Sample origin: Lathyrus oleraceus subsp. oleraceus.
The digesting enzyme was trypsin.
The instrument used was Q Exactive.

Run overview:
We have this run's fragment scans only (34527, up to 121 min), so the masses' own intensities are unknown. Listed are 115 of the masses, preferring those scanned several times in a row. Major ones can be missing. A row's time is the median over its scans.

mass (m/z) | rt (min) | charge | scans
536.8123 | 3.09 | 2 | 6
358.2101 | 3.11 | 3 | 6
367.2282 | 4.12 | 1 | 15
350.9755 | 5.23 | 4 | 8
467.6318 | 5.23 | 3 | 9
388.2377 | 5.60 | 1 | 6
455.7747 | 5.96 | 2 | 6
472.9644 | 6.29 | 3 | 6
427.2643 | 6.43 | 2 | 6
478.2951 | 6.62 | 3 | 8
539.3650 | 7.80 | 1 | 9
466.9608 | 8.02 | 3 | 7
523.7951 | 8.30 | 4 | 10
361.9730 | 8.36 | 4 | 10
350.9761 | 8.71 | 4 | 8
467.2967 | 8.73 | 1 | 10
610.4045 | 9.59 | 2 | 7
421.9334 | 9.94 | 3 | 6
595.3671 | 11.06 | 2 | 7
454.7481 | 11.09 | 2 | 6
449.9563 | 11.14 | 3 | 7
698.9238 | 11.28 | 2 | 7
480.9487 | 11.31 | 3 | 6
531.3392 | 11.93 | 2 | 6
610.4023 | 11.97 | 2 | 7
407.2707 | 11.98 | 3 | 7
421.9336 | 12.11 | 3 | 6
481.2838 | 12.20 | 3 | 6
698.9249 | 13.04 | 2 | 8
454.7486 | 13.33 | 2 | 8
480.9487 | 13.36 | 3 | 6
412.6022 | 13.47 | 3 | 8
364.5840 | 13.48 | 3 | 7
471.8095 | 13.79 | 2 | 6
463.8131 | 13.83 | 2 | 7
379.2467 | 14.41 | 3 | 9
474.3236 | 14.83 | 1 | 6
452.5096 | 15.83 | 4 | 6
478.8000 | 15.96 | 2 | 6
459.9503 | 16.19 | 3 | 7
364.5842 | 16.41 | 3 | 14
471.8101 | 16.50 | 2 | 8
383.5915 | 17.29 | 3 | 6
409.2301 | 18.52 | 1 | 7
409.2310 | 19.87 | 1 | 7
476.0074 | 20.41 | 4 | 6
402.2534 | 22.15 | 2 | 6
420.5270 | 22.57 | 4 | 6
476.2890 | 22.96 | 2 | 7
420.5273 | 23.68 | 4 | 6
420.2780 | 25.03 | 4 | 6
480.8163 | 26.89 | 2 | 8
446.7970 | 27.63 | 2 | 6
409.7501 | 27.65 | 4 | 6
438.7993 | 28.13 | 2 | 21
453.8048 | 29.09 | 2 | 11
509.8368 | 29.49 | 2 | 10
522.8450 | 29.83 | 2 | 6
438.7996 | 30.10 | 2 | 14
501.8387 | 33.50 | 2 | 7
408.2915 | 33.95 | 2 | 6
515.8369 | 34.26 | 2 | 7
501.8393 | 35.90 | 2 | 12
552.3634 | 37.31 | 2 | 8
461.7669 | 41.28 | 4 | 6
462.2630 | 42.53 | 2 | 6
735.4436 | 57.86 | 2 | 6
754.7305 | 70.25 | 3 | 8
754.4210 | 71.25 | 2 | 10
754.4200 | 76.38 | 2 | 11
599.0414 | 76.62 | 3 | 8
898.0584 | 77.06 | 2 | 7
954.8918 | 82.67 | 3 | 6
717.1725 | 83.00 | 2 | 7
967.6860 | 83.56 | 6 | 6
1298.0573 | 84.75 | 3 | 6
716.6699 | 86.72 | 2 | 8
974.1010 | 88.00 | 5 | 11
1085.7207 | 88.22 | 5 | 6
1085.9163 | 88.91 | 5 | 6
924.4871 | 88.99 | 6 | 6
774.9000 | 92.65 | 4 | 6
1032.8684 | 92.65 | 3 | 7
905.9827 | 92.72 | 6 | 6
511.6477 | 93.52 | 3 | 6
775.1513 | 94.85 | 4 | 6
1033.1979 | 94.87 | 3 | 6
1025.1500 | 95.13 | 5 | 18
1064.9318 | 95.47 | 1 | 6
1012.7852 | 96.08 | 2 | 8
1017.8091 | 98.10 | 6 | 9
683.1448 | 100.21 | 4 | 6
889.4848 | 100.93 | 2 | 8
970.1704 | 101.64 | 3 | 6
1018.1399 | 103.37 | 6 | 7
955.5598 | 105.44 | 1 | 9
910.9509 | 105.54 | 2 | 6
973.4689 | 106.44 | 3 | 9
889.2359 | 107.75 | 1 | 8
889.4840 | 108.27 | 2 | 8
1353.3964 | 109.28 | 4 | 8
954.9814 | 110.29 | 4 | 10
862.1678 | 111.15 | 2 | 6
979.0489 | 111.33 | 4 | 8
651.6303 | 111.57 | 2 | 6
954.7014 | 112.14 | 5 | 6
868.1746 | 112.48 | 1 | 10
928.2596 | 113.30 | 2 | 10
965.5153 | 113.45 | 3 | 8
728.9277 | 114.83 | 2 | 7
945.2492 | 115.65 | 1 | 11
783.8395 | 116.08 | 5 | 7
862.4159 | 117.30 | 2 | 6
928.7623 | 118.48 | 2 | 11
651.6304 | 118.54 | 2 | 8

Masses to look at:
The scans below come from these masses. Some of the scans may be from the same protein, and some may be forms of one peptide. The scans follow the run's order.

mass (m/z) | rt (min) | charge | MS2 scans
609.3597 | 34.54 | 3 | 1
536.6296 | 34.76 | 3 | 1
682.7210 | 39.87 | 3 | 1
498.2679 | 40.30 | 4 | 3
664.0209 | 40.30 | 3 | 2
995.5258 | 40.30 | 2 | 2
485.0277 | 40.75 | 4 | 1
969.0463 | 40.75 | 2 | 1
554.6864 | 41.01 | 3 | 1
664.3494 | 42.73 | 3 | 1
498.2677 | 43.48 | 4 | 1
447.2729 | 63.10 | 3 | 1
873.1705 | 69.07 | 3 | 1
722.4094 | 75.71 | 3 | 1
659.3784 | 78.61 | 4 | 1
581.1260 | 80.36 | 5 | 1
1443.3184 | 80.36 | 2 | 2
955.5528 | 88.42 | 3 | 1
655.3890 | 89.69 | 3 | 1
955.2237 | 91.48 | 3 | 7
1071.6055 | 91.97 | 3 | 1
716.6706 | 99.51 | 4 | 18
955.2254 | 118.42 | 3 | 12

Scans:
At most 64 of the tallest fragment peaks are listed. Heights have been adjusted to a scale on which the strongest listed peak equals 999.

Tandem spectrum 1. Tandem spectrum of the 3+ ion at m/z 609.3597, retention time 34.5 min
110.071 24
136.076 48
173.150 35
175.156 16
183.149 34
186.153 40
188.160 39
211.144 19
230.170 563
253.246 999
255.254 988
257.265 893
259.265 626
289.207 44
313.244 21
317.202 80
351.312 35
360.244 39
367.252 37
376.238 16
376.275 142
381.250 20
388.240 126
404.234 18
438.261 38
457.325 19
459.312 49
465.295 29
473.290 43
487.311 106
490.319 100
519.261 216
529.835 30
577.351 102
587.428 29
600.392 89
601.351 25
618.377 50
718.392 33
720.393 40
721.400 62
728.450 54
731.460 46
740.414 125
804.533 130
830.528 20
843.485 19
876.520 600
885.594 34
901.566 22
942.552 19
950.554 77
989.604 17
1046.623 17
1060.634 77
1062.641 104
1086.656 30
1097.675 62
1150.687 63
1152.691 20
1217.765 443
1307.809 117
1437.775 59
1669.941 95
Call: [+229.1629]-K[+229.1629]SSDPIYSNK[+229.1629] (prob. 99%)
Marked peaks: {"376.275": "y1", "490.319": "y2", "577.351": "y3", "740.414": "y4", "950.554": "y6", "587.428": "b1", "381.250": "b3++", "876.520": "b4", "1086.656": "b6", "473.290": "y2-NH3", "136.076": "imm. Y", "230.170": "cleaved tag"}

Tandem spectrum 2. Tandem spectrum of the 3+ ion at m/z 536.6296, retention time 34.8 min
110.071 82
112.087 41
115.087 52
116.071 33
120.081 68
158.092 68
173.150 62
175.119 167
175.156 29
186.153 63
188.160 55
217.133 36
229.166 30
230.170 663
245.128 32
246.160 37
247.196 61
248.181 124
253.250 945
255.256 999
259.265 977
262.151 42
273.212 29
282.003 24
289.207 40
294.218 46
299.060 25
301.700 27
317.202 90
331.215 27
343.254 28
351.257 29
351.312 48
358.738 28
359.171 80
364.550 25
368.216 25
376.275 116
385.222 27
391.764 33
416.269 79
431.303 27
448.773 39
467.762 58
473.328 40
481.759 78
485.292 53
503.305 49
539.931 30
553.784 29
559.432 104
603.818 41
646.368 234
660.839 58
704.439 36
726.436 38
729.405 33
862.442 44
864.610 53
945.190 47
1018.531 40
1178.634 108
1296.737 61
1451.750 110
Call: [+229.1629]-SVSSRSEPFNLR (prob. 99%)
Marked peaks: {"175.119": "y1", "646.368": "y5", "862.442": "y7", "1018.531": "y8", "317.202": "b1", "416.269": "b2", "503.305": "b3", "481.759": "b7++", "603.818": "b9++", "660.839": "b10++", "158.092": "y1-NH3", "385.222": "y3-NH3", "485.292": "b3-H2O", "729.405": "b5-NH3", "289.207": "a1", "112.087": "imm. R-NH3", "120.081": "imm. F", "230.170": "cleaved tag"}

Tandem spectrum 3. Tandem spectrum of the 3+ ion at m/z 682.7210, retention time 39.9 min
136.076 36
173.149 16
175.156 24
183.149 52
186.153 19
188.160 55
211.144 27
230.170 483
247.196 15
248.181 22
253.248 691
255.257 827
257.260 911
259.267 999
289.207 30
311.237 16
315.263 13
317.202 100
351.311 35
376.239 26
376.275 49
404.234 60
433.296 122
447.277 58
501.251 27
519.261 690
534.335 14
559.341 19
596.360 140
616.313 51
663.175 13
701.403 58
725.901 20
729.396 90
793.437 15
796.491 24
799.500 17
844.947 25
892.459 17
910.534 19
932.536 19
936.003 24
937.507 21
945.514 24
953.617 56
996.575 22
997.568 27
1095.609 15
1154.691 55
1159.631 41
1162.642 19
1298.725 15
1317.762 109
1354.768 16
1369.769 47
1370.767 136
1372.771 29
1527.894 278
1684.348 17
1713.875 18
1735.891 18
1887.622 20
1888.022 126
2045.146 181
Call: [+229.1629]-SSDPIYSNK[+229.1629]YGK[+229.1629] (prob. 99%)
Marked peaks: {"376.275": "y1", "433.296": "y2", "596.360": "y3", "953.617": "y4", "534.335": "y5++", "1154.691": "y6", "1317.762": "y7", "1527.894": "y9", "317.202": "b1", "404.234": "b2", "519.261": "b3", "616.313": "b4", "729.396": "b5", "892.459": "b6", "725.901": "b9++", "501.251": "b3-H2O", "289.207": "a1", "376.239": "a2", "701.403": "a5", "559.341": "internal SNK[+229.1629]", "932.536": "internal PIYSNK[+229.1629]", "136.076": "imm. Y", "230.170": "cleaved tag"}

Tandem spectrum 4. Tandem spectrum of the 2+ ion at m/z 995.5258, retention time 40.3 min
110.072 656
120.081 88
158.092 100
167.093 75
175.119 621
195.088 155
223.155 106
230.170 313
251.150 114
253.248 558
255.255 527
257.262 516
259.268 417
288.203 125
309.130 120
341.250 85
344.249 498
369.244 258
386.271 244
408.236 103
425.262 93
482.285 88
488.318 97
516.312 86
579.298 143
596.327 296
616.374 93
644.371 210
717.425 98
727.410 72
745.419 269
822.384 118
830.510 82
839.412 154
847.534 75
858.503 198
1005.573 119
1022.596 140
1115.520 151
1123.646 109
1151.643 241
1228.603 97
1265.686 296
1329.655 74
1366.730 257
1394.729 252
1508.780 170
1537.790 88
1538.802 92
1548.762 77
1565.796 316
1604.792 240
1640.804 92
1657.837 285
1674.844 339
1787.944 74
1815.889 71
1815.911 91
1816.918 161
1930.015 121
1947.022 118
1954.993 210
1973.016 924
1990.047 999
Call: [+229.1629]-RFQTLFENENGHIR (prob. 99%)
Marked peaks: {"175.119": "y1", "288.203": "y2", "425.262": "y3", "482.285": "y4", "596.327": "y5", "839.412": "y7", "1115.520": "y9", "1228.603": "y10", "1329.655": "y11", "1604.792": "y13", "386.271": "b1", "1022.596": "b6", "1151.643": "b7", "1265.686": "b8", "1394.729": "b9", "1508.780": "b10", "1565.796": "b11", "158.092": "y1-NH3", "408.236": "y3-NH3", "579.298": "y5-NH3", "822.384": "y7-NH3", "516.312": "b2-NH3", "644.371": "b3-NH3", "745.419": "b4-NH3", "858.503": "b5-NH3", "1005.573": "b6-NH3", "1548.762": "b11-NH3", "1123.646": "a7", "1366.730": "a9", "1537.790": "a11", "1990.047": "precursor", "167.093": "internal GH-CO", "195.088": "internal GH", "223.155": "internal HI-CO", "251.150": "internal HI", "309.130": "internal NGH", "110.072": "imm. H", "120.081": "imm. F", "230.170": "cleaved tag", "1538.802": "a11 isotope"}

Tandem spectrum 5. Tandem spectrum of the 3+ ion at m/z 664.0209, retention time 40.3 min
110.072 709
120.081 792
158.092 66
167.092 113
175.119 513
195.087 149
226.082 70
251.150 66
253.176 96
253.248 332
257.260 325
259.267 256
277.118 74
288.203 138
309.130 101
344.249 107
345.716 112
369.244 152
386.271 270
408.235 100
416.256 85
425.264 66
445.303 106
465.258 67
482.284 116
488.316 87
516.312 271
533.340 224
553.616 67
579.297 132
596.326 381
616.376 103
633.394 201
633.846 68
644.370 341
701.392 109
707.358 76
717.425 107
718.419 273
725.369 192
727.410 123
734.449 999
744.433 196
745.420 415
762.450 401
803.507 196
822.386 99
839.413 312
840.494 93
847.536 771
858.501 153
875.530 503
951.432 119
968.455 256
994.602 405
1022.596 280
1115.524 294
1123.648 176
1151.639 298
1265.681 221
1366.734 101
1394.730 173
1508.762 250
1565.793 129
The same neutral mass as scan 4, in a different charge state and at about the same time. Recurring here: scan 4's b11, y1, y2, y3, y4, y5, y7 and y9.
Call: [+229.1629]-RFQTLFENENGHIR (prob. 99%)
Marked peaks: {"175.119": "y1", "288.203": "y2", "425.264": "y3", "482.284": "y4", "596.326": "y5", "725.369": "y6", "839.413": "y7", "968.455": "y8", "1115.524": "y9", "386.271": "b1", "533.340": "b2", "762.450": "b4", "875.530": "b5", "1022.596": "b6", "1151.639": "b7", "1265.681": "b8", "1394.730": "b9", "1508.762": "b10", "1565.793": "b11", "158.092": "y1-NH3", "408.235": "y3-NH3", "465.258": "y4-NH3", "579.297": "y5-NH3", "707.358": "y6-H2O", "822.386": "y7-NH3", "951.432": "y8-NH3", "516.312": "b2-NH3", "644.370": "b3-NH3", "744.433": "b4-H2O", "745.420": "b4-NH3", "858.501": "b5-NH3", "734.449": "a4", "847.536": "a5", "994.602": "a6", "1123.648": "a7", "1366.734": "a9", "167.092": "internal GH-CO", "195.087": "internal GH", "251.150": "internal HI", "277.118": "internal FE", "309.130": "internal NGH", "110.072": "imm. H", "120.081": "imm. F"}

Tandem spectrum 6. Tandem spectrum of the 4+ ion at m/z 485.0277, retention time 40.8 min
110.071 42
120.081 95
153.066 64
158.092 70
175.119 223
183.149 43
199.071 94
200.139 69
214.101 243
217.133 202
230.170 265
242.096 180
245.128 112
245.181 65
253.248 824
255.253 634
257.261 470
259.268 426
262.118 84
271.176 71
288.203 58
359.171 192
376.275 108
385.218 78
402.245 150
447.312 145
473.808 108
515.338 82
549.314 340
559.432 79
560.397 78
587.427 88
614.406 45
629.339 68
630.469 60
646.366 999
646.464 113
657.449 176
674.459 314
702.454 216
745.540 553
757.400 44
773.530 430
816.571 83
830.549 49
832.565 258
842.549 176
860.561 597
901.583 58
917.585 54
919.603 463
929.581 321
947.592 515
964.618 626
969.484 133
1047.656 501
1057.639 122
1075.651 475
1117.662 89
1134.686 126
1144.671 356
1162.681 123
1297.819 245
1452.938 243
Call: [+229.1629]-K[+229.1629]SVSSQSEPFNLR (prob. 99%)
Marked peaks: {"175.119": "y1", "288.203": "y2", "402.245": "y3", "549.314": "y4", "646.366": "y5", "587.427": "b1", "674.459": "b2", "773.530": "b3", "860.561": "b4", "947.592": "b5", "1075.651": "b6", "1162.681": "b7", "158.092": "y1-NH3", "271.176": "y2-NH3", "385.218": "y3-NH3", "629.339": "y5-NH3", "757.400": "y6-H2O", "842.549": "b4-H2O", "929.581": "b5-H2O", "1057.639": "b6-H2O", "1144.671": "b7-H2O", "559.432": "a1", "646.464": "a2", "745.540": "a3", "832.565": "a4", "919.603": "a5", "1047.656": "a6", "1134.686": "a7", "217.133": "internal PF-CO", "245.128": "internal PF", "262.118": "internal FN", "359.171": "internal PFN", "120.081": "imm. F", "230.170": "cleaved tag"}

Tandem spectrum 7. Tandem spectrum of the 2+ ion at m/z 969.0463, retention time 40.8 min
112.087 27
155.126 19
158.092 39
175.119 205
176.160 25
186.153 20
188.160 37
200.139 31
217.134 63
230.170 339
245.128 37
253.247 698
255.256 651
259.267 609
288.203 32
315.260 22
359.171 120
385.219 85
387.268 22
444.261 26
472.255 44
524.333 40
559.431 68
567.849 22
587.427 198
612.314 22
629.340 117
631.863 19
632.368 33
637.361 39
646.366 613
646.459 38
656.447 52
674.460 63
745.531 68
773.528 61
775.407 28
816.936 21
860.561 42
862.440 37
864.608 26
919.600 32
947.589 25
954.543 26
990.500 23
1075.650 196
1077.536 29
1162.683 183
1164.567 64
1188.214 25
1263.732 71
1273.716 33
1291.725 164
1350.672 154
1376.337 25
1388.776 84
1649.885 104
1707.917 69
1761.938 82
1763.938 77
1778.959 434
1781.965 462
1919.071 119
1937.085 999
Same neutral mass as scan 6, in a different charge state and at about the same time. Shared peaks include scan 6's b3, b4, b5, b6, b7, y1, y2 and y5.
Call: [+229.1629]-K[+229.1629]SVSSQSEPFNLR (prob. 99%)
Marked peaks: {"175.119": "y1", "288.203": "y2", "646.366": "y5", "775.407": "y6", "862.440": "y7", "990.500": "y8", "1077.536": "y9", "1164.567": "y10", "1350.672": "y12", "587.427": "b1", "674.460": "b2", "773.528": "b3", "860.561": "b4", "947.589": "b5", "1075.650": "b6", "1162.683": "b7", "1291.725": "b8", "1388.776": "b9", "1649.885": "b11", "158.092": "y1-NH3", "385.219": "y3-NH3", "629.340": "y5-NH3", "656.447": "b2-H2O", "1273.716": "b8-H2O", "637.361": "b8-H2O++", "816.936": "b11-NH3++", "559.431": "a1", "646.459": "a2", "745.531": "a3", "919.600": "a5", "1263.732": "a8", "1937.085": "precursor", "359.171": "internal PFN", "472.255": "internal PFNL", "112.087": "imm. R-NH3", "230.170": "cleaved tag"}

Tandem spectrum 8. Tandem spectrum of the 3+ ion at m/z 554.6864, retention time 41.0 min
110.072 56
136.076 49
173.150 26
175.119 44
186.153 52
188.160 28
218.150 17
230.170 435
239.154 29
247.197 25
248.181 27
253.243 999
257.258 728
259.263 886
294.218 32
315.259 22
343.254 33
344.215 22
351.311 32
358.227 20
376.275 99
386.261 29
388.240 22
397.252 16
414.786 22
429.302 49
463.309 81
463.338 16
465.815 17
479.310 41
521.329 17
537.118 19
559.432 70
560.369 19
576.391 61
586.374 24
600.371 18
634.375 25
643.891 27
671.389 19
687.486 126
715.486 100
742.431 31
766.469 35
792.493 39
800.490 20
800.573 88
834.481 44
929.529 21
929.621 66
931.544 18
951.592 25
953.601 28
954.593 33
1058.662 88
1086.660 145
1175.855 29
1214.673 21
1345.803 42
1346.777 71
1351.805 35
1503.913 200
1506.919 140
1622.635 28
Call: [+229.1629]-K[+229.1629]QIEELSK[+229.1629] (prob. 99%)
Marked peaks: {"376.275": "y1", "463.309": "y2", "576.391": "y3", "834.481": "y5", "294.218": "b1++", "715.486": "b2", "414.786": "b3++", "479.310": "b4++", "1086.660": "b5", "600.371": "b6++", "643.891": "b7++", "344.215": "y4-H2O++", "559.432": "a1", "687.486": "a2", "800.573": "a3", "1058.662": "a5", "230.170": "cleaved tag"}

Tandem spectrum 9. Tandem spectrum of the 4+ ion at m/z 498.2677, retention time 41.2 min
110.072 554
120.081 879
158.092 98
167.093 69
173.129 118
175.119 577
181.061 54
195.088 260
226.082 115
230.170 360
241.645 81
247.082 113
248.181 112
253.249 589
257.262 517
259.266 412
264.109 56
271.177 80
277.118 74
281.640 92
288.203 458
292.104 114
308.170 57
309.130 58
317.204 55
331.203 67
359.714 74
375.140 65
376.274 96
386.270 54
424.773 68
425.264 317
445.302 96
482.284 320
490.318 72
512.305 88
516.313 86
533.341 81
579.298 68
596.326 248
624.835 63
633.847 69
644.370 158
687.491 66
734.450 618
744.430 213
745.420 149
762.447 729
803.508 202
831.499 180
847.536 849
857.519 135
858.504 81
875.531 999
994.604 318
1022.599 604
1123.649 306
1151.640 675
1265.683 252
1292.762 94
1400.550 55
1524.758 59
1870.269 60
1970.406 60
Same neutral mass as scan 5, in a different charge state. Recurring here: that scan's b6, b7, b8, y1, y2, y3, y4 and y5.
Call: [+229.1629]-RFQTLFENENGHIR (prob. 99%)
Marked peaks: {"175.119": "y1", "288.203": "y2", "425.264": "y3", "482.284": "y4", "241.645": "y4++", "596.326": "y5", "386.270": "b1", "533.341": "b2", "331.203": "b3++", "762.447": "b4", "875.531": "b5", "1022.599": "b6", "1151.640": "b7", "1265.683": "b8", "158.092": "y1-NH3", "271.177": "y2-NH3", "579.298": "y5-NH3", "516.313": "b2-NH3", "644.370": "b3-NH3", "744.430": "b4-H2O", "745.420": "b4-NH3", "857.519": "b5-H2O", "858.504": "b5-NH3", "624.835": "b8-NH3++", "734.450": "a4", "847.536": "a5", "994.604": "a6", "1123.649": "a7", "167.093": "internal GH-CO", "195.088": "internal GH", "277.118": "internal FE", "308.170": "internal GHI", "309.130": "internal NGH", "110.072": "imm. H", "120.081": "imm. F", "230.170": "cleaved tag"}

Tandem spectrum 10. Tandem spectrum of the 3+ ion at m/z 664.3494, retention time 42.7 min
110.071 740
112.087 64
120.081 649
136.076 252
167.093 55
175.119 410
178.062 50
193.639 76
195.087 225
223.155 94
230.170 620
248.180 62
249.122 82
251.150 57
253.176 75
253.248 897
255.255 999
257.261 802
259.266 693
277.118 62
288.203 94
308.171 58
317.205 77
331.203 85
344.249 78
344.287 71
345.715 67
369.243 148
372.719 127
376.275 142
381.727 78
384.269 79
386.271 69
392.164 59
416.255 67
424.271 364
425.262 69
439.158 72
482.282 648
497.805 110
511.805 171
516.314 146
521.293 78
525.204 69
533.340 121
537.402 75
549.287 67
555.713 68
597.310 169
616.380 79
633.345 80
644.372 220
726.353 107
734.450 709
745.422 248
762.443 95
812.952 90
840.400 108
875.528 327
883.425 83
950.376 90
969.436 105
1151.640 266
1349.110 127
Relative to scan 9, the neutral mass is about 0.98 Da heavier. Recurring here: that scan's b3++, b4, b5, b7, y1, y2, y3 and y4. Moved by the same mass: scan 9's y5 to 597.310.
Call: [+229.1629]-RFQTLFENEN[+0.9840]GHIR (prob. 99%)
Marked peaks: {"175.119": "y1", "288.203": "y2", "425.262": "y3", "482.282": "y4", "597.310": "y5", "726.353": "y6", "840.400": "y7", "969.436": "y8", "386.271": "b1", "193.639": "b1++", "533.340": "b2", "331.203": "b3++", "762.443": "b4", "381.727": "b4++", "875.528": "b5", "511.805": "b6++", "1151.640": "b7", "633.345": "b8++", "516.314": "b2-NH3", "644.372": "b3-NH3", "745.422": "b4-NH3", "372.719": "b4-H2O++", "734.450": "a4", "308.171": "internal GHI", "439.158": "internal EN[+0.9840]GH", "110.071": "imm. H", "112.087": "imm. R-NH3", "120.081": "imm. F", "230.170": "cleaved tag"}

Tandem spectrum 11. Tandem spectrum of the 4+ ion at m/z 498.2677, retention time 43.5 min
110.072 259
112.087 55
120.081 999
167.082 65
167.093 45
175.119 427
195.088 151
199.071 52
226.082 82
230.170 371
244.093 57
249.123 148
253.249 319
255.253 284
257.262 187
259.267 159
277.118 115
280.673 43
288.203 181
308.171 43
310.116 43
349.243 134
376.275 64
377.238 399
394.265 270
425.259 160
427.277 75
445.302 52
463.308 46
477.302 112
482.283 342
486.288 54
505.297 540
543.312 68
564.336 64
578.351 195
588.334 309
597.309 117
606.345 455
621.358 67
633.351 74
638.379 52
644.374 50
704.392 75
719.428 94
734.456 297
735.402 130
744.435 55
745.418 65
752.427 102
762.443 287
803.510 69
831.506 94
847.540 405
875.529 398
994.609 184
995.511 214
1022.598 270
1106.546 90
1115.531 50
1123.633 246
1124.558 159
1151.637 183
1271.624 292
Same precursor as scan 9, but 2 min later. The peaks in common include scan 9's b4, b5, b6, b7, y1, y2, y3 and y4.
Call: [+229.1629]-RFQTLFENENGHIR (prob. 99%)
Marked peaks: {"175.119": "y1", "288.203": "y2", "425.259": "y3", "482.283": "y4", "1115.531": "y9", "762.443": "b4", "875.529": "b5", "1022.598": "b6", "1151.637": "b7", "633.351": "b8++", "644.374": "b3-NH3", "744.435": "b4-H2O", "745.418": "b4-NH3", "734.456": "a4", "847.540": "a5", "994.609": "a6", "308.171": "internal GHI", "110.072": "imm. H", "112.087": "imm. R-NH3", "120.081": "imm. F", "230.170": "cleaved tag"}

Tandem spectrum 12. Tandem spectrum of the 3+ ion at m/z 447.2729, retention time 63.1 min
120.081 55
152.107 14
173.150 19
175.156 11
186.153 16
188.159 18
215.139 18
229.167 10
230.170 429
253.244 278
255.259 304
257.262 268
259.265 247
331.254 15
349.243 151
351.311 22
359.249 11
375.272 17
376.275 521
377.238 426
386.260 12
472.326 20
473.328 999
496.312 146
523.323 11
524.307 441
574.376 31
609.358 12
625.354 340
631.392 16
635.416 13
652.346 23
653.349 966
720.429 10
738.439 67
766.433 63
Call: [+229.1629]-FFEITPK[+229.1629] (prob. 99%)
Marked peaks: {"376.275": "y1", "473.328": "y2", "574.376": "y3", "377.238": "b1", "524.307": "b2", "653.349": "b3", "766.433": "b4", "359.249": "y1-NH3", "349.243": "a1", "496.312": "a2", "625.354": "a3", "738.439": "a4", "215.139": "internal IT", "120.081": "imm. F", "230.170": "cleaved tag"}

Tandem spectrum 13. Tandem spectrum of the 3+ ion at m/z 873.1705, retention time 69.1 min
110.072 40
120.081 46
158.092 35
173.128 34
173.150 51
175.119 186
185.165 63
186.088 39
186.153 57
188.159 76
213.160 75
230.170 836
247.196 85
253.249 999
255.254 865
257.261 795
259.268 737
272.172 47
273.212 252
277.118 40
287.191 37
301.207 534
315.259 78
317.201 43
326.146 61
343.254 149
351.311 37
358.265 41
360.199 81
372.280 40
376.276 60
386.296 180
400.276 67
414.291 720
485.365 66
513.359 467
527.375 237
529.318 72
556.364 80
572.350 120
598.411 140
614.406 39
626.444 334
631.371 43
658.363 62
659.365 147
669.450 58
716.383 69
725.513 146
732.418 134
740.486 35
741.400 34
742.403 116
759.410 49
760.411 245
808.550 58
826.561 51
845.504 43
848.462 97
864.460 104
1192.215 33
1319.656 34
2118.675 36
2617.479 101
Call: [+229.1629]-AIVIVTVN[+0.9840]EGK[+229.1629]GDFELLGQR (prob. 65%) / [+229.1629]-AIVIVTVNEGK[+229.1629]GDFELLGQ[+0.9840]R (prob. 10%) / [+229.1629]-AIVIVTVNEGK[+229.1629]GDFELLGQR as its M+1 isotope (prob. 10%) / something else (prob. 15%)
The 1 Da shift has two readings: isotope or deamidation.
Marked peaks (top candidate): {"175.119": "y1", "360.199": "y3", "301.207": "b1", "414.291": "b2", "513.359": "b3", "626.444": "b4", "725.513": "b5", "826.561": "b6", "158.092": "y1-NH3", "808.550": "b6-H2O", "273.212": "a1", "386.296": "a2", "485.365": "a3", "120.081": "imm. F", "230.170": "cleaved tag"}

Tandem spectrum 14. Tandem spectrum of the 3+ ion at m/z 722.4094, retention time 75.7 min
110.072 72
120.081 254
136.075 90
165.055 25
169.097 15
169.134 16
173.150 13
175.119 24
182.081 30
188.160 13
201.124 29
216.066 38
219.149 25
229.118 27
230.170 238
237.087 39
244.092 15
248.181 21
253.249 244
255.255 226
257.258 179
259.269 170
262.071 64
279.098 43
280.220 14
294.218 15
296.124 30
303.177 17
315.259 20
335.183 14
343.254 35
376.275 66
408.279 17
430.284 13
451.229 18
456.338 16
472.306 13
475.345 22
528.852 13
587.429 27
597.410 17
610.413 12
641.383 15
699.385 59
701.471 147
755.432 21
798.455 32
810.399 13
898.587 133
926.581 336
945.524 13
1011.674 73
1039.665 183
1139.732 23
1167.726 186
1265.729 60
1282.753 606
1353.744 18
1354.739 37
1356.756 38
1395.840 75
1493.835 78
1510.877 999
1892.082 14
Call: [+229.1629]-K[+229.1629]NPQLQDLDIFVNY (prob. 99%)
Marked peaks: {"182.081": "y1", "296.124": "y2", "587.429": "b1", "294.218": "b1++", "701.471": "b2", "926.581": "b4", "1039.665": "b5", "1167.726": "b6", "1282.753": "b7", "1395.840": "b8", "1510.877": "b9", "279.098": "y2-NH3", "1265.729": "b7-NH3", "1493.835": "b9-NH3", "898.587": "a4", "1011.674": "a5", "1139.732": "a6", "201.124": "internal DL-CO", "229.118": "internal DL", "244.092": "internal QD", "120.081": "imm. F", "136.075": "imm. Y", "230.170": "cleaved tag"}

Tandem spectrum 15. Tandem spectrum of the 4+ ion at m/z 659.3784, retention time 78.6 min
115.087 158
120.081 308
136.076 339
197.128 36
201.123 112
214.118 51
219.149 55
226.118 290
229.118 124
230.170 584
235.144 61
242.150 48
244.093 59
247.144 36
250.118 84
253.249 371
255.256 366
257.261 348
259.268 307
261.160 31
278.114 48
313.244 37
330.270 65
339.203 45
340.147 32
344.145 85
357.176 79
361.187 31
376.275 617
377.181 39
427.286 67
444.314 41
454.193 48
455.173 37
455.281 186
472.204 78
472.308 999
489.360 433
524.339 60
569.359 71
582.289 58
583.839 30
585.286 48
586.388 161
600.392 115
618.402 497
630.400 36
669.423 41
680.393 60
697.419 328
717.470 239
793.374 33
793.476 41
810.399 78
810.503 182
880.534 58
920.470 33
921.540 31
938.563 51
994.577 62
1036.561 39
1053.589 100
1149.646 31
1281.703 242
Call: [+229.1629]-KNPQLQDLDIFVNYVEIK[+229.1629] (prob. 65%) / K[+229.1629]NPQLQDLDIFVNYVEIK[+229.1629] (prob. 35%)
The fragments leave the site open.
Marked peaks (top candidate): {"376.275": "y1", "489.360": "y2", "618.402": "y3", "717.470": "y4", "880.534": "y5", "994.577": "y6", "472.308": "b2", "569.359": "b3", "697.419": "b4", "810.503": "b5", "938.563": "b6", "1053.589": "b7", "583.839": "b8++", "1281.703": "b9", "600.392": "y3-H2O", "455.281": "b2-NH3", "680.393": "b4-NH3", "793.476": "b5-NH3", "921.540": "b6-NH3", "1036.561": "b7-NH3", "1149.646": "b8-NH3", "330.270": "a1", "444.314": "a2", "669.423": "a4", "201.123": "internal DL-CO", "214.118": "internal VN", "219.149": "internal FV-CO", "226.118": "internal PQ", "229.118": "internal DL", "242.150": "internal QL", "244.093": "internal QD", "247.144": "internal FV", "250.118": "internal NY-CO", "261.160": "internal IF", "278.114": "internal NY", "339.203": "internal PQL", "344.145": "internal DLD", "357.176": "internal LQD", "361.187": "internal FVN", "377.181": "internal VNY", "472.204": "internal QDLD", "582.289": "internal PQLQD", "120.081": "imm. F", "136.076": "imm. Y", "230.170": "cleaved tag"}

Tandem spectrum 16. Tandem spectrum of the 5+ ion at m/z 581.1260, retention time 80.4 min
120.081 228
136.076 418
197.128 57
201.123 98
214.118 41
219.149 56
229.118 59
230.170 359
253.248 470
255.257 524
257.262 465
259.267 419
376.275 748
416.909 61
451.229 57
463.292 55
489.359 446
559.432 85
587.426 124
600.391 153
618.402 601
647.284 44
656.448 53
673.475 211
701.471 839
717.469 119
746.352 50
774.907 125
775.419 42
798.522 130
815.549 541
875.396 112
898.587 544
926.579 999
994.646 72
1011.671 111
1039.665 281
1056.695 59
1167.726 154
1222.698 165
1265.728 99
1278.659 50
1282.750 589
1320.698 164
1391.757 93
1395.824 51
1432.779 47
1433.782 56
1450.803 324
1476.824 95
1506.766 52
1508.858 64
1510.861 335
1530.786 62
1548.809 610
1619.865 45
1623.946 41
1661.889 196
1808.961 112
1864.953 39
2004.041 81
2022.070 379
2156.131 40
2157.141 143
Relative to scan 14, the neutral mass is about 736.39 Da heavier. Recurring here: that scan's b1, b2, b4, b5, b6, b7 and b8.
Call: [+229.1629]-K[+229.1629]NPQLQDLDIFVNYVEIK[+229.1629] with a calcium ion in place of two protons (+37.947 Da); the site is not settled (prob. 90%)
Marked peaks: {"376.275": "y1", "489.359": "y2", "618.402": "y3", "717.469": "y4", "1506.766": "y10", "1619.865": "y11", "587.426": "b1", "701.471": "b2", "798.522": "b3", "926.579": "b4", "1039.665": "b5", "1167.726": "b6", "1282.750": "b7", "1395.824": "b8", "1548.809": "b9", "774.907": "b9++", "1661.889": "b10", "1808.961": "b11", "2022.070": "b13", "600.391": "y3-H2O", "1222.698": "y8-H2O", "1265.728": "b7-NH3", "1530.786": "b9-H2O", "559.432": "a1", "673.475": "a2", "898.587": "a4", "1011.671": "a5", "201.123": "internal DL-CO", "214.118": "internal VN", "229.118": "internal DL", "120.081": "imm. F", "136.076": "imm. Y", "230.170": "cleaved tag"}

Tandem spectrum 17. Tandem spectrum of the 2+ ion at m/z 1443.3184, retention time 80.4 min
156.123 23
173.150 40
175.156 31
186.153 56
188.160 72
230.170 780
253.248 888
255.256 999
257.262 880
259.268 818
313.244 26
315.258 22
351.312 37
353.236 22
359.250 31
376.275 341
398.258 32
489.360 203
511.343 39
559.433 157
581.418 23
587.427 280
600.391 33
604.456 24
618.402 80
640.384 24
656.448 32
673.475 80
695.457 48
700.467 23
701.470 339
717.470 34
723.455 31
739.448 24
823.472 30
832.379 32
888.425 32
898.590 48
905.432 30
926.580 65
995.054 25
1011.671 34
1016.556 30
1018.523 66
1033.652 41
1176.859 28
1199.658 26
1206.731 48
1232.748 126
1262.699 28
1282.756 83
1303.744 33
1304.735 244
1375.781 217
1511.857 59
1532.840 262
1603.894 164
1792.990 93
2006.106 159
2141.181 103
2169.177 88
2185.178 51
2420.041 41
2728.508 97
Compared with scan 16, the neutral mass is about 15.97 Da lighter. Shared peaks include scan 16's b1, b2, b4, b7, y1, y2, y3 and y4. Moved by the same mass: that scan's b9 to 1532.840, b11 to 1792.990, b13 to 2006.106, y11 to 1603.894.
Call: [+229.1629]-K[+229.1629]NPQLQDLDIFVNYVEIK[+229.1629] and a sodium ion in place of a proton (+21.982 Da), position not fixed by the fragments (prob. 90%)
Marked peaks: {"376.275": "y1", "489.360": "y2", "618.402": "y3", "717.470": "y4", "1603.894": "y11", "2185.178": "y16", "587.427": "b1", "701.470": "b2", "926.580": "b4", "1282.756": "b7", "1532.840": "b9", "823.472": "b10++", "1792.990": "b11", "2006.106": "b13", "2169.177": "b14", "359.250": "y1-NH3", "600.391": "y3-H2O", "995.054": "b13-NH3++", "559.433": "a1", "673.475": "a2", "898.590": "a4", "2141.181": "a14", "230.170": "cleaved tag"}

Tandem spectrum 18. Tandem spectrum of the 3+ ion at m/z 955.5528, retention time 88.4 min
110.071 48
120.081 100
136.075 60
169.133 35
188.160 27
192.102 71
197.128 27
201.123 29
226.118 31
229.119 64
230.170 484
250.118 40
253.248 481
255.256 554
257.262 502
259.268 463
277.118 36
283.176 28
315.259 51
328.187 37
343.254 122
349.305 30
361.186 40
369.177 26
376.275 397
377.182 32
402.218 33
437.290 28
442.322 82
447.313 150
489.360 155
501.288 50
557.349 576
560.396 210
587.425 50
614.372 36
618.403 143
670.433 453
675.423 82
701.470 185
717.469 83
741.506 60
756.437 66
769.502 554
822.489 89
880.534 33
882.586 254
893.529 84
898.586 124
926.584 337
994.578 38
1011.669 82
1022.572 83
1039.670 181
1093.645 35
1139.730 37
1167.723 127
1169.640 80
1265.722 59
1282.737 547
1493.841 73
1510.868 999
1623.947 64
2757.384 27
Call: [+229.1629]-K[+229.1629]NPQLQDLDIFVNYVEIK[+229.1629] as its M+1 isotope (prob. 90%)
Marked peaks: {"376.275": "y1", "489.360": "y2", "618.403": "y3", "717.469": "y4", "880.534": "y5", "994.578": "y6", "1093.645": "y7", "587.425": "b1", "701.470": "b2", "926.584": "b4", "1039.670": "b5", "1167.723": "b6", "1510.868": "b9", "1623.947": "b10", "1265.722": "b7-NH3", "1493.841": "b9-NH3", "898.586": "a4", "1011.669": "a5", "1139.730": "a6", "361.186": "internal FVN", "377.182": "internal VNY", "120.081": "imm. F", "136.075": "imm. Y", "230.170": "cleaved tag"}

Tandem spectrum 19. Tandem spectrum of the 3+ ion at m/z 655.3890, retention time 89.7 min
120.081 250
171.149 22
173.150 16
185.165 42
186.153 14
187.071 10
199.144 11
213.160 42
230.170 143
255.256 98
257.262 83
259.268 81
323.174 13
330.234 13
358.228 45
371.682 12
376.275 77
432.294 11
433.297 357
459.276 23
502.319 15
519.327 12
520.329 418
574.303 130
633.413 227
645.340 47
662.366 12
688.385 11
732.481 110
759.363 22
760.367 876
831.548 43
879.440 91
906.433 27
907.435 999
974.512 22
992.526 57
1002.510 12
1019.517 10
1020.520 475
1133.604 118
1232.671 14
Call: [+229.1629]-QTDADFILVVLSGK[+229.1629] (prob. 99%)
Marked peaks: {"376.275": "y1", "433.297": "y2", "520.329": "y3", "633.413": "y4", "732.481": "y5", "831.548": "y6", "358.228": "b1", "459.276": "b2", "574.303": "b3", "645.340": "b4", "760.367": "b5", "907.435": "b6", "1020.520": "b7", "1133.604": "b8", "1232.671": "b9", "502.319": "y3-H2O", "1002.510": "b7-H2O", "330.234": "a1", "879.440": "a6", "992.526": "a7", "171.149": "internal VV-CO", "185.165": "internal LV-CO", "187.071": "internal DA", "199.144": "internal VV", "213.160": "internal LV", "120.081": "imm. F", "230.170": "cleaved tag"}

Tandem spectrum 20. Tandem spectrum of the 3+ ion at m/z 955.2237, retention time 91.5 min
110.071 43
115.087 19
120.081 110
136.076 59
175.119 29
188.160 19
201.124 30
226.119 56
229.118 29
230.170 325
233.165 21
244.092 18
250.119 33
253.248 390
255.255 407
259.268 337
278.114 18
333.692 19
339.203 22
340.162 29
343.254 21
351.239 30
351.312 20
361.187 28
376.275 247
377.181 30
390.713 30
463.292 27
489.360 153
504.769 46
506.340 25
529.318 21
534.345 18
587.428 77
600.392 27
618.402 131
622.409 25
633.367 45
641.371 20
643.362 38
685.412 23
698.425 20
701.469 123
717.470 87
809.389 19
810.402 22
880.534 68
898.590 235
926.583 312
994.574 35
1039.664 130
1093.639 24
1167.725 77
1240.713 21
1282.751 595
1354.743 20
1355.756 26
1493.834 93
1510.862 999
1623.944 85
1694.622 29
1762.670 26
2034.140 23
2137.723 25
Against scan 17, this peptide measures about 21.97 Da lighter. Shared peaks include scan 17's b1, b2, b4, b7, y1, y2, y3 and y4. Moved by the same mass: that scan's b9 to 1510.862.
Call: [+229.1629]-K[+229.1629]NPQLQDLDIFVNYVEIK[+229.1629] (prob. 99%)
Marked peaks: {"376.275": "y1", "489.360": "y2", "618.402": "y3", "717.470": "y4", "880.534": "y5", "994.574": "y6", "1093.639": "y7", "1240.713": "y8", "587.428": "b1", "701.469": "b2", "351.239": "b2++", "926.583": "b4", "1039.664": "b5", "1167.725": "b6", "1282.751": "b7", "698.425": "b8++", "1510.862": "b9", "1623.944": "b10", "600.392": "y3-H2O", "633.367": "b7-NH3++", "1493.834": "b9-NH3", "898.590": "a4", "201.124": "internal DL-CO", "226.119": "internal PQ", "229.118": "internal DL", "244.092": "internal QD", "250.119": "internal NY-CO", "278.114": "internal NY", "339.203": "internal PQL", "340.162": "internal NPQ", "361.187": "internal FVN", "377.181": "internal VNY", "120.081": "imm. F", "136.076": "imm. Y", "230.170": "cleaved tag"}

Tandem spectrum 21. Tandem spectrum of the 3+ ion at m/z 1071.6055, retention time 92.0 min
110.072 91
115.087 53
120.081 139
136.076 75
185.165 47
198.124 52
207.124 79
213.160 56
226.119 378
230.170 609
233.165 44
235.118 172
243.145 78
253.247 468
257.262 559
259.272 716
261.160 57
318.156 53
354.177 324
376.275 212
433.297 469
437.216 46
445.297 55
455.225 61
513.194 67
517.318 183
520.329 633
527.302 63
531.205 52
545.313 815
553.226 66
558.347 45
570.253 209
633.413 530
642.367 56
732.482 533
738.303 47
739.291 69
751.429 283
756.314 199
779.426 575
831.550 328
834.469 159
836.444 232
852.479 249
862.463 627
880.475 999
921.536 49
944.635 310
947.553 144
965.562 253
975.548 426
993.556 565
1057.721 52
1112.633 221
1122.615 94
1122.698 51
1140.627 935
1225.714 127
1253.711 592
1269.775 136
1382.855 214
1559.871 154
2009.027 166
Compared with scan 19, the neutral mass is about 1248.65 Da heavier. The peaks in common include that scan's y1, y2, y3, y4, y5 and y6. Shifted by that mass: scan 19's b5 to 2009.027 (b15 here).
Call: [+229.1629]-SK[+100.0160]PHTIFLPQQTDADFILVVLSGK[+229.1629] (prob. 90%)
Marked peaks: {"376.275": "y1", "433.297": "y2", "520.329": "y3", "633.413": "y4", "732.482": "y5", "831.550": "y6", "944.635": "y7", "1057.721": "y8", "545.313": "b2", "642.367": "b3", "779.426": "b4", "880.475": "b5", "993.556": "b6", "1140.627": "b7", "1253.711": "b8", "2009.027": "b15", "527.302": "b2-H2O", "862.463": "b5-H2O", "975.548": "b6-H2O", "1122.615": "b7-H2O", "517.318": "a2", "751.429": "a4", "852.479": "a5", "965.562": "a6", "1112.633": "a7", "1225.714": "a8", "185.165": "internal LV-CO", "198.124": "internal PQ-CO", "207.124": "internal PH-CO", "213.160": "internal LV", "226.119": "internal PQ", "233.165": "internal IF-CO", "235.118": "internal PH", "261.160": "internal IF", "354.177": "internal PQQ", "455.225": "internal PQQT", "570.253": "internal PQQTD", "110.072": "imm. H", "120.081": "imm. F", "230.170": "cleaved tag"}

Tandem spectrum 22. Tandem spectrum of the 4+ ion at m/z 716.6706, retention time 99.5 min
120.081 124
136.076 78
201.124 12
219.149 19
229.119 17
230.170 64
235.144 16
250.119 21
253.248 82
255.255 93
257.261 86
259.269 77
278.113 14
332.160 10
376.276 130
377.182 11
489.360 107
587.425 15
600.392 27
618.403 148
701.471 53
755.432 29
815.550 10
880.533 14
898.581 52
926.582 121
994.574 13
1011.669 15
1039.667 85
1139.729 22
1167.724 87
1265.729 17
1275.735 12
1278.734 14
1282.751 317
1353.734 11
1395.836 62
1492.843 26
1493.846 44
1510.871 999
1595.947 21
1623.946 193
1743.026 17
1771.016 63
The same neutral mass as scan 20, in a different charge state, but 8 min later. The peaks in common include that scan's b7, b9, b10, y1, y2, y3, y5 and y6.
Call: [+229.1629]-K[+229.1629]NPQLQDLDIFVNYVEIK[+229.1629] (prob. 99%)
Marked peaks: {"376.276": "y1", "489.360": "y2", "618.403": "y3", "880.533": "y5", "994.574": "y6", "587.425": "b1", "701.471": "b2", "926.582": "b4", "1039.667": "b5", "1167.724": "b6", "1282.751": "b7", "1395.836": "b8", "1510.871": "b9", "1623.946": "b10", "1771.016": "b11", "600.392": "y3-H2O", "1265.729": "b7-NH3", "1492.843": "b9-H2O", "1493.846": "b9-NH3", "898.581": "a4", "1011.669": "a5", "1139.729": "a6", "1595.947": "a10", "1743.026": "a11", "201.124": "internal DL-CO", "229.119": "internal DL", "250.119": "internal NY-CO", "278.113": "internal NY", "377.182": "internal VNY", "120.081": "imm. F", "136.076": "imm. Y", "230.170": "cleaved tag"}

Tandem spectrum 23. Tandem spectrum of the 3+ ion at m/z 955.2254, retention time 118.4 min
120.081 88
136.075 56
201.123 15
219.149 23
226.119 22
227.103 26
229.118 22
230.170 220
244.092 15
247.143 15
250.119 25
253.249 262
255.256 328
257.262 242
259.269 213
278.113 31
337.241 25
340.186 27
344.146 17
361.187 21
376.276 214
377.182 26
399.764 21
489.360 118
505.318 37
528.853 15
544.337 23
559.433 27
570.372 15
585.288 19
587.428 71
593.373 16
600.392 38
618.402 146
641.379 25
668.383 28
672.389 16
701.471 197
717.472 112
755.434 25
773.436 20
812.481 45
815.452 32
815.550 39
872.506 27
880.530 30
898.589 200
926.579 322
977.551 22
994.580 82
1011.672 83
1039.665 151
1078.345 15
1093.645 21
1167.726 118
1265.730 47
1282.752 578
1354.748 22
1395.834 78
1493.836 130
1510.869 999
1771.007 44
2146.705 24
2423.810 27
Same neutral mass as scan 22, in a different charge state, but 19 min later. The peaks in common include that scan's b8, b9, b11, y1, y2, y3, y5 and y6.
Call: [+229.1629]-K[+229.1629]NPQLQDLDIFVNYVEIK[+229.1629] (prob. 99%)
Marked peaks: {"376.276": "y1", "489.360": "y2", "618.402": "y3", "717.472": "y4", "880.530": "y5", "994.580": "y6", "1093.645": "y7", "587.428": "b1", "701.471": "b2", "399.764": "b3++", "926.579": "b4", "1039.665": "b5", "1167.726": "b6", "1282.752": "b7", "1395.834": "b8", "1510.869": "b9", "812.481": "b10++", "1771.007": "b11", "600.392": "y3-H2O", "977.551": "y6-NH3", "1265.730": "b7-NH3", "1493.836": "b9-NH3", "559.433": "a1", "898.589": "a4", "1011.672": "a5", "201.123": "internal DL-CO", "219.149": "internal FV-CO", "226.119": "internal PQ", "229.118": "internal DL", "244.092": "internal QD", "247.143": "internal FV", "250.119": "internal NY-CO", "278.113": "internal NY", "344.146": "internal DLD", "361.187": "internal FVN", "377.182": "internal VNY", "120.081": "imm. F", "136.075": "imm. Y", "230.170": "cleaved tag"}

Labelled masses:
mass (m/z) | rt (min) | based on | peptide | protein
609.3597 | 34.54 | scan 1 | [+229.1629]-K[+229.1629]SSDPIYSNK[+229.1629] | a variant or close relative of Cupin type-1 domain-containing protein (A0A9D5AEW2)
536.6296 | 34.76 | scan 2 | [+229.1629]-SVSSRSEPFNLR | Cupin type-1 domain-containing protein (A0A9D5AEW2)
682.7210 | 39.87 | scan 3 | [+229.1629]-SSDPIYSNK[+229.1629]YGK[+229.1629] | Cupin type-1 domain-containing protein (A0A9D5AEW2)
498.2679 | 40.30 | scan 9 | [+229.1629]-RFQTLFENENGHIR | Cupin type-1 domain-containing protein (A0A9D5AEW2)
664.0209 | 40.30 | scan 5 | [+229.1629]-RFQTLFENENGHIR | Cupin type-1 domain-containing protein (A0A9D5AEW2)
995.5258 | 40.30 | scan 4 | [+229.1629]-RFQTLFENENGHIR | Cupin type-1 domain-containing protein (A0A9D5AEW2)
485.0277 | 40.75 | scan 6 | [+229.1629]-K[+229.1629]SVSSQSEPFNLR | a variant or close relative of Cupin type-1 domain-containing protein (A0A9D5AEW2)
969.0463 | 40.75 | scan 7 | [+229.1629]-K[+229.1629]SVSSQSEPFNLR | a variant or close relative of Cupin type-1 domain-containing protein (A0A9D5AEW2)
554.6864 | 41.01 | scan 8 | [+229.1629]-K[+229.1629]QIEELSK[+229.1629] | Cupin type-1 domain-containing protein (A0A9D5AEW2)
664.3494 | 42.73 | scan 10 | [+229.1629]-RFQTLFENEN[+0.9840]GHIR | Cupin type-1 domain-containing protein (A0A9D5AEW2)
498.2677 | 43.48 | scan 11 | [+229.1629]-RFQTLFENENGHIR | Cupin type-1 domain-containing protein (A0A9D5AEW2)
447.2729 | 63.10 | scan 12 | [+229.1629]-FFEITPK[+229.1629] | Cupin type-1 domain-containing protein (A0A9D5AEW2)
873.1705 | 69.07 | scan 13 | [+229.1629]-AIVIVTVN[+0.9840]EGK[+229.1629]GDFELLGQR (uncertain) | a variant or close relative of Cupin type-1 domain-containing protein (A0A9D5AEW2)
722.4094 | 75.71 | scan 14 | [+229.1629]-K[+229.1629]NPQLQDLDIFVNY | Cupin type-1 domain-containing protein (A0A9D5AEW2)
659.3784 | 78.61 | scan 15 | [+229.1629]-KNPQLQDLDIFVNYVEIK[+229.1629] (site uncertain) | Cupin type-1 domain-containing protein (A0A9D5AEW2)
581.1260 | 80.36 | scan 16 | [+229.1629]-K[+229.1629]NPQLQDLDIFVNYVEIK[+229.1629] plus a calcium ion in place of two protons (+37.947 Da), site not determined | Cupin type-1 domain-containing protein (A0A9D5AEW2)
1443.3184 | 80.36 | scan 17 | [+229.1629]-K[+229.1629]NPQLQDLDIFVNYVEIK[+229.1629] plus a sodium ion in place of a proton (+21.982 Da), site not determined | Cupin type-1 domain-containing protein (A0A9D5AEW2)
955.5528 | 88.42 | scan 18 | [+229.1629]-K[+229.1629]NPQLQDLDIFVNYVEIK[+229.1629] as its M+1 isotope | Cupin type-1 domain-containing protein (A0A9D5AEW2)
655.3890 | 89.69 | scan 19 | [+229.1629]-QTDADFILVVLSGK[+229.1629] | Cupin type-1 domain-containing protein (A0A9D5AEW2)
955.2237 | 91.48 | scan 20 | [+229.1629]-K[+229.1629]NPQLQDLDIFVNYVEIK[+229.1629] | Cupin type-1 domain-containing protein (A0A9D5AEW2)
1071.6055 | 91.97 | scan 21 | [+229.1629]-SK[+100.0160]PHTIFLPQQTDADFILVVLSGK[+229.1629] | Cupin type-1 domain-containing protein (A0A9D5AEW2)
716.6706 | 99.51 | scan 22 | [+229.1629]-K[+229.1629]NPQLQDLDIFVNYVEIK[+229.1629] | Cupin type-1 domain-containing protein (A0A9D5AEW2)
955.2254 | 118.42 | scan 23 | [+229.1629]-K[+229.1629]NPQLQDLDIFVNYVEIK[+229.1629] | Cupin type-1 domain-containing protein (A0A9D5AEW2)

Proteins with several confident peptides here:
- Scans 1, 2, 3, 4, 5, 6, 7, 8, 9, 10, 11, 12, 13, 14, 15, 16, 17, 18, 19, 20, 21, 22 and 23: 12 peptides of Cupin type-1 domain-containing protein (KIW84_050650, A0A9D5AEW2) or of its close relatives.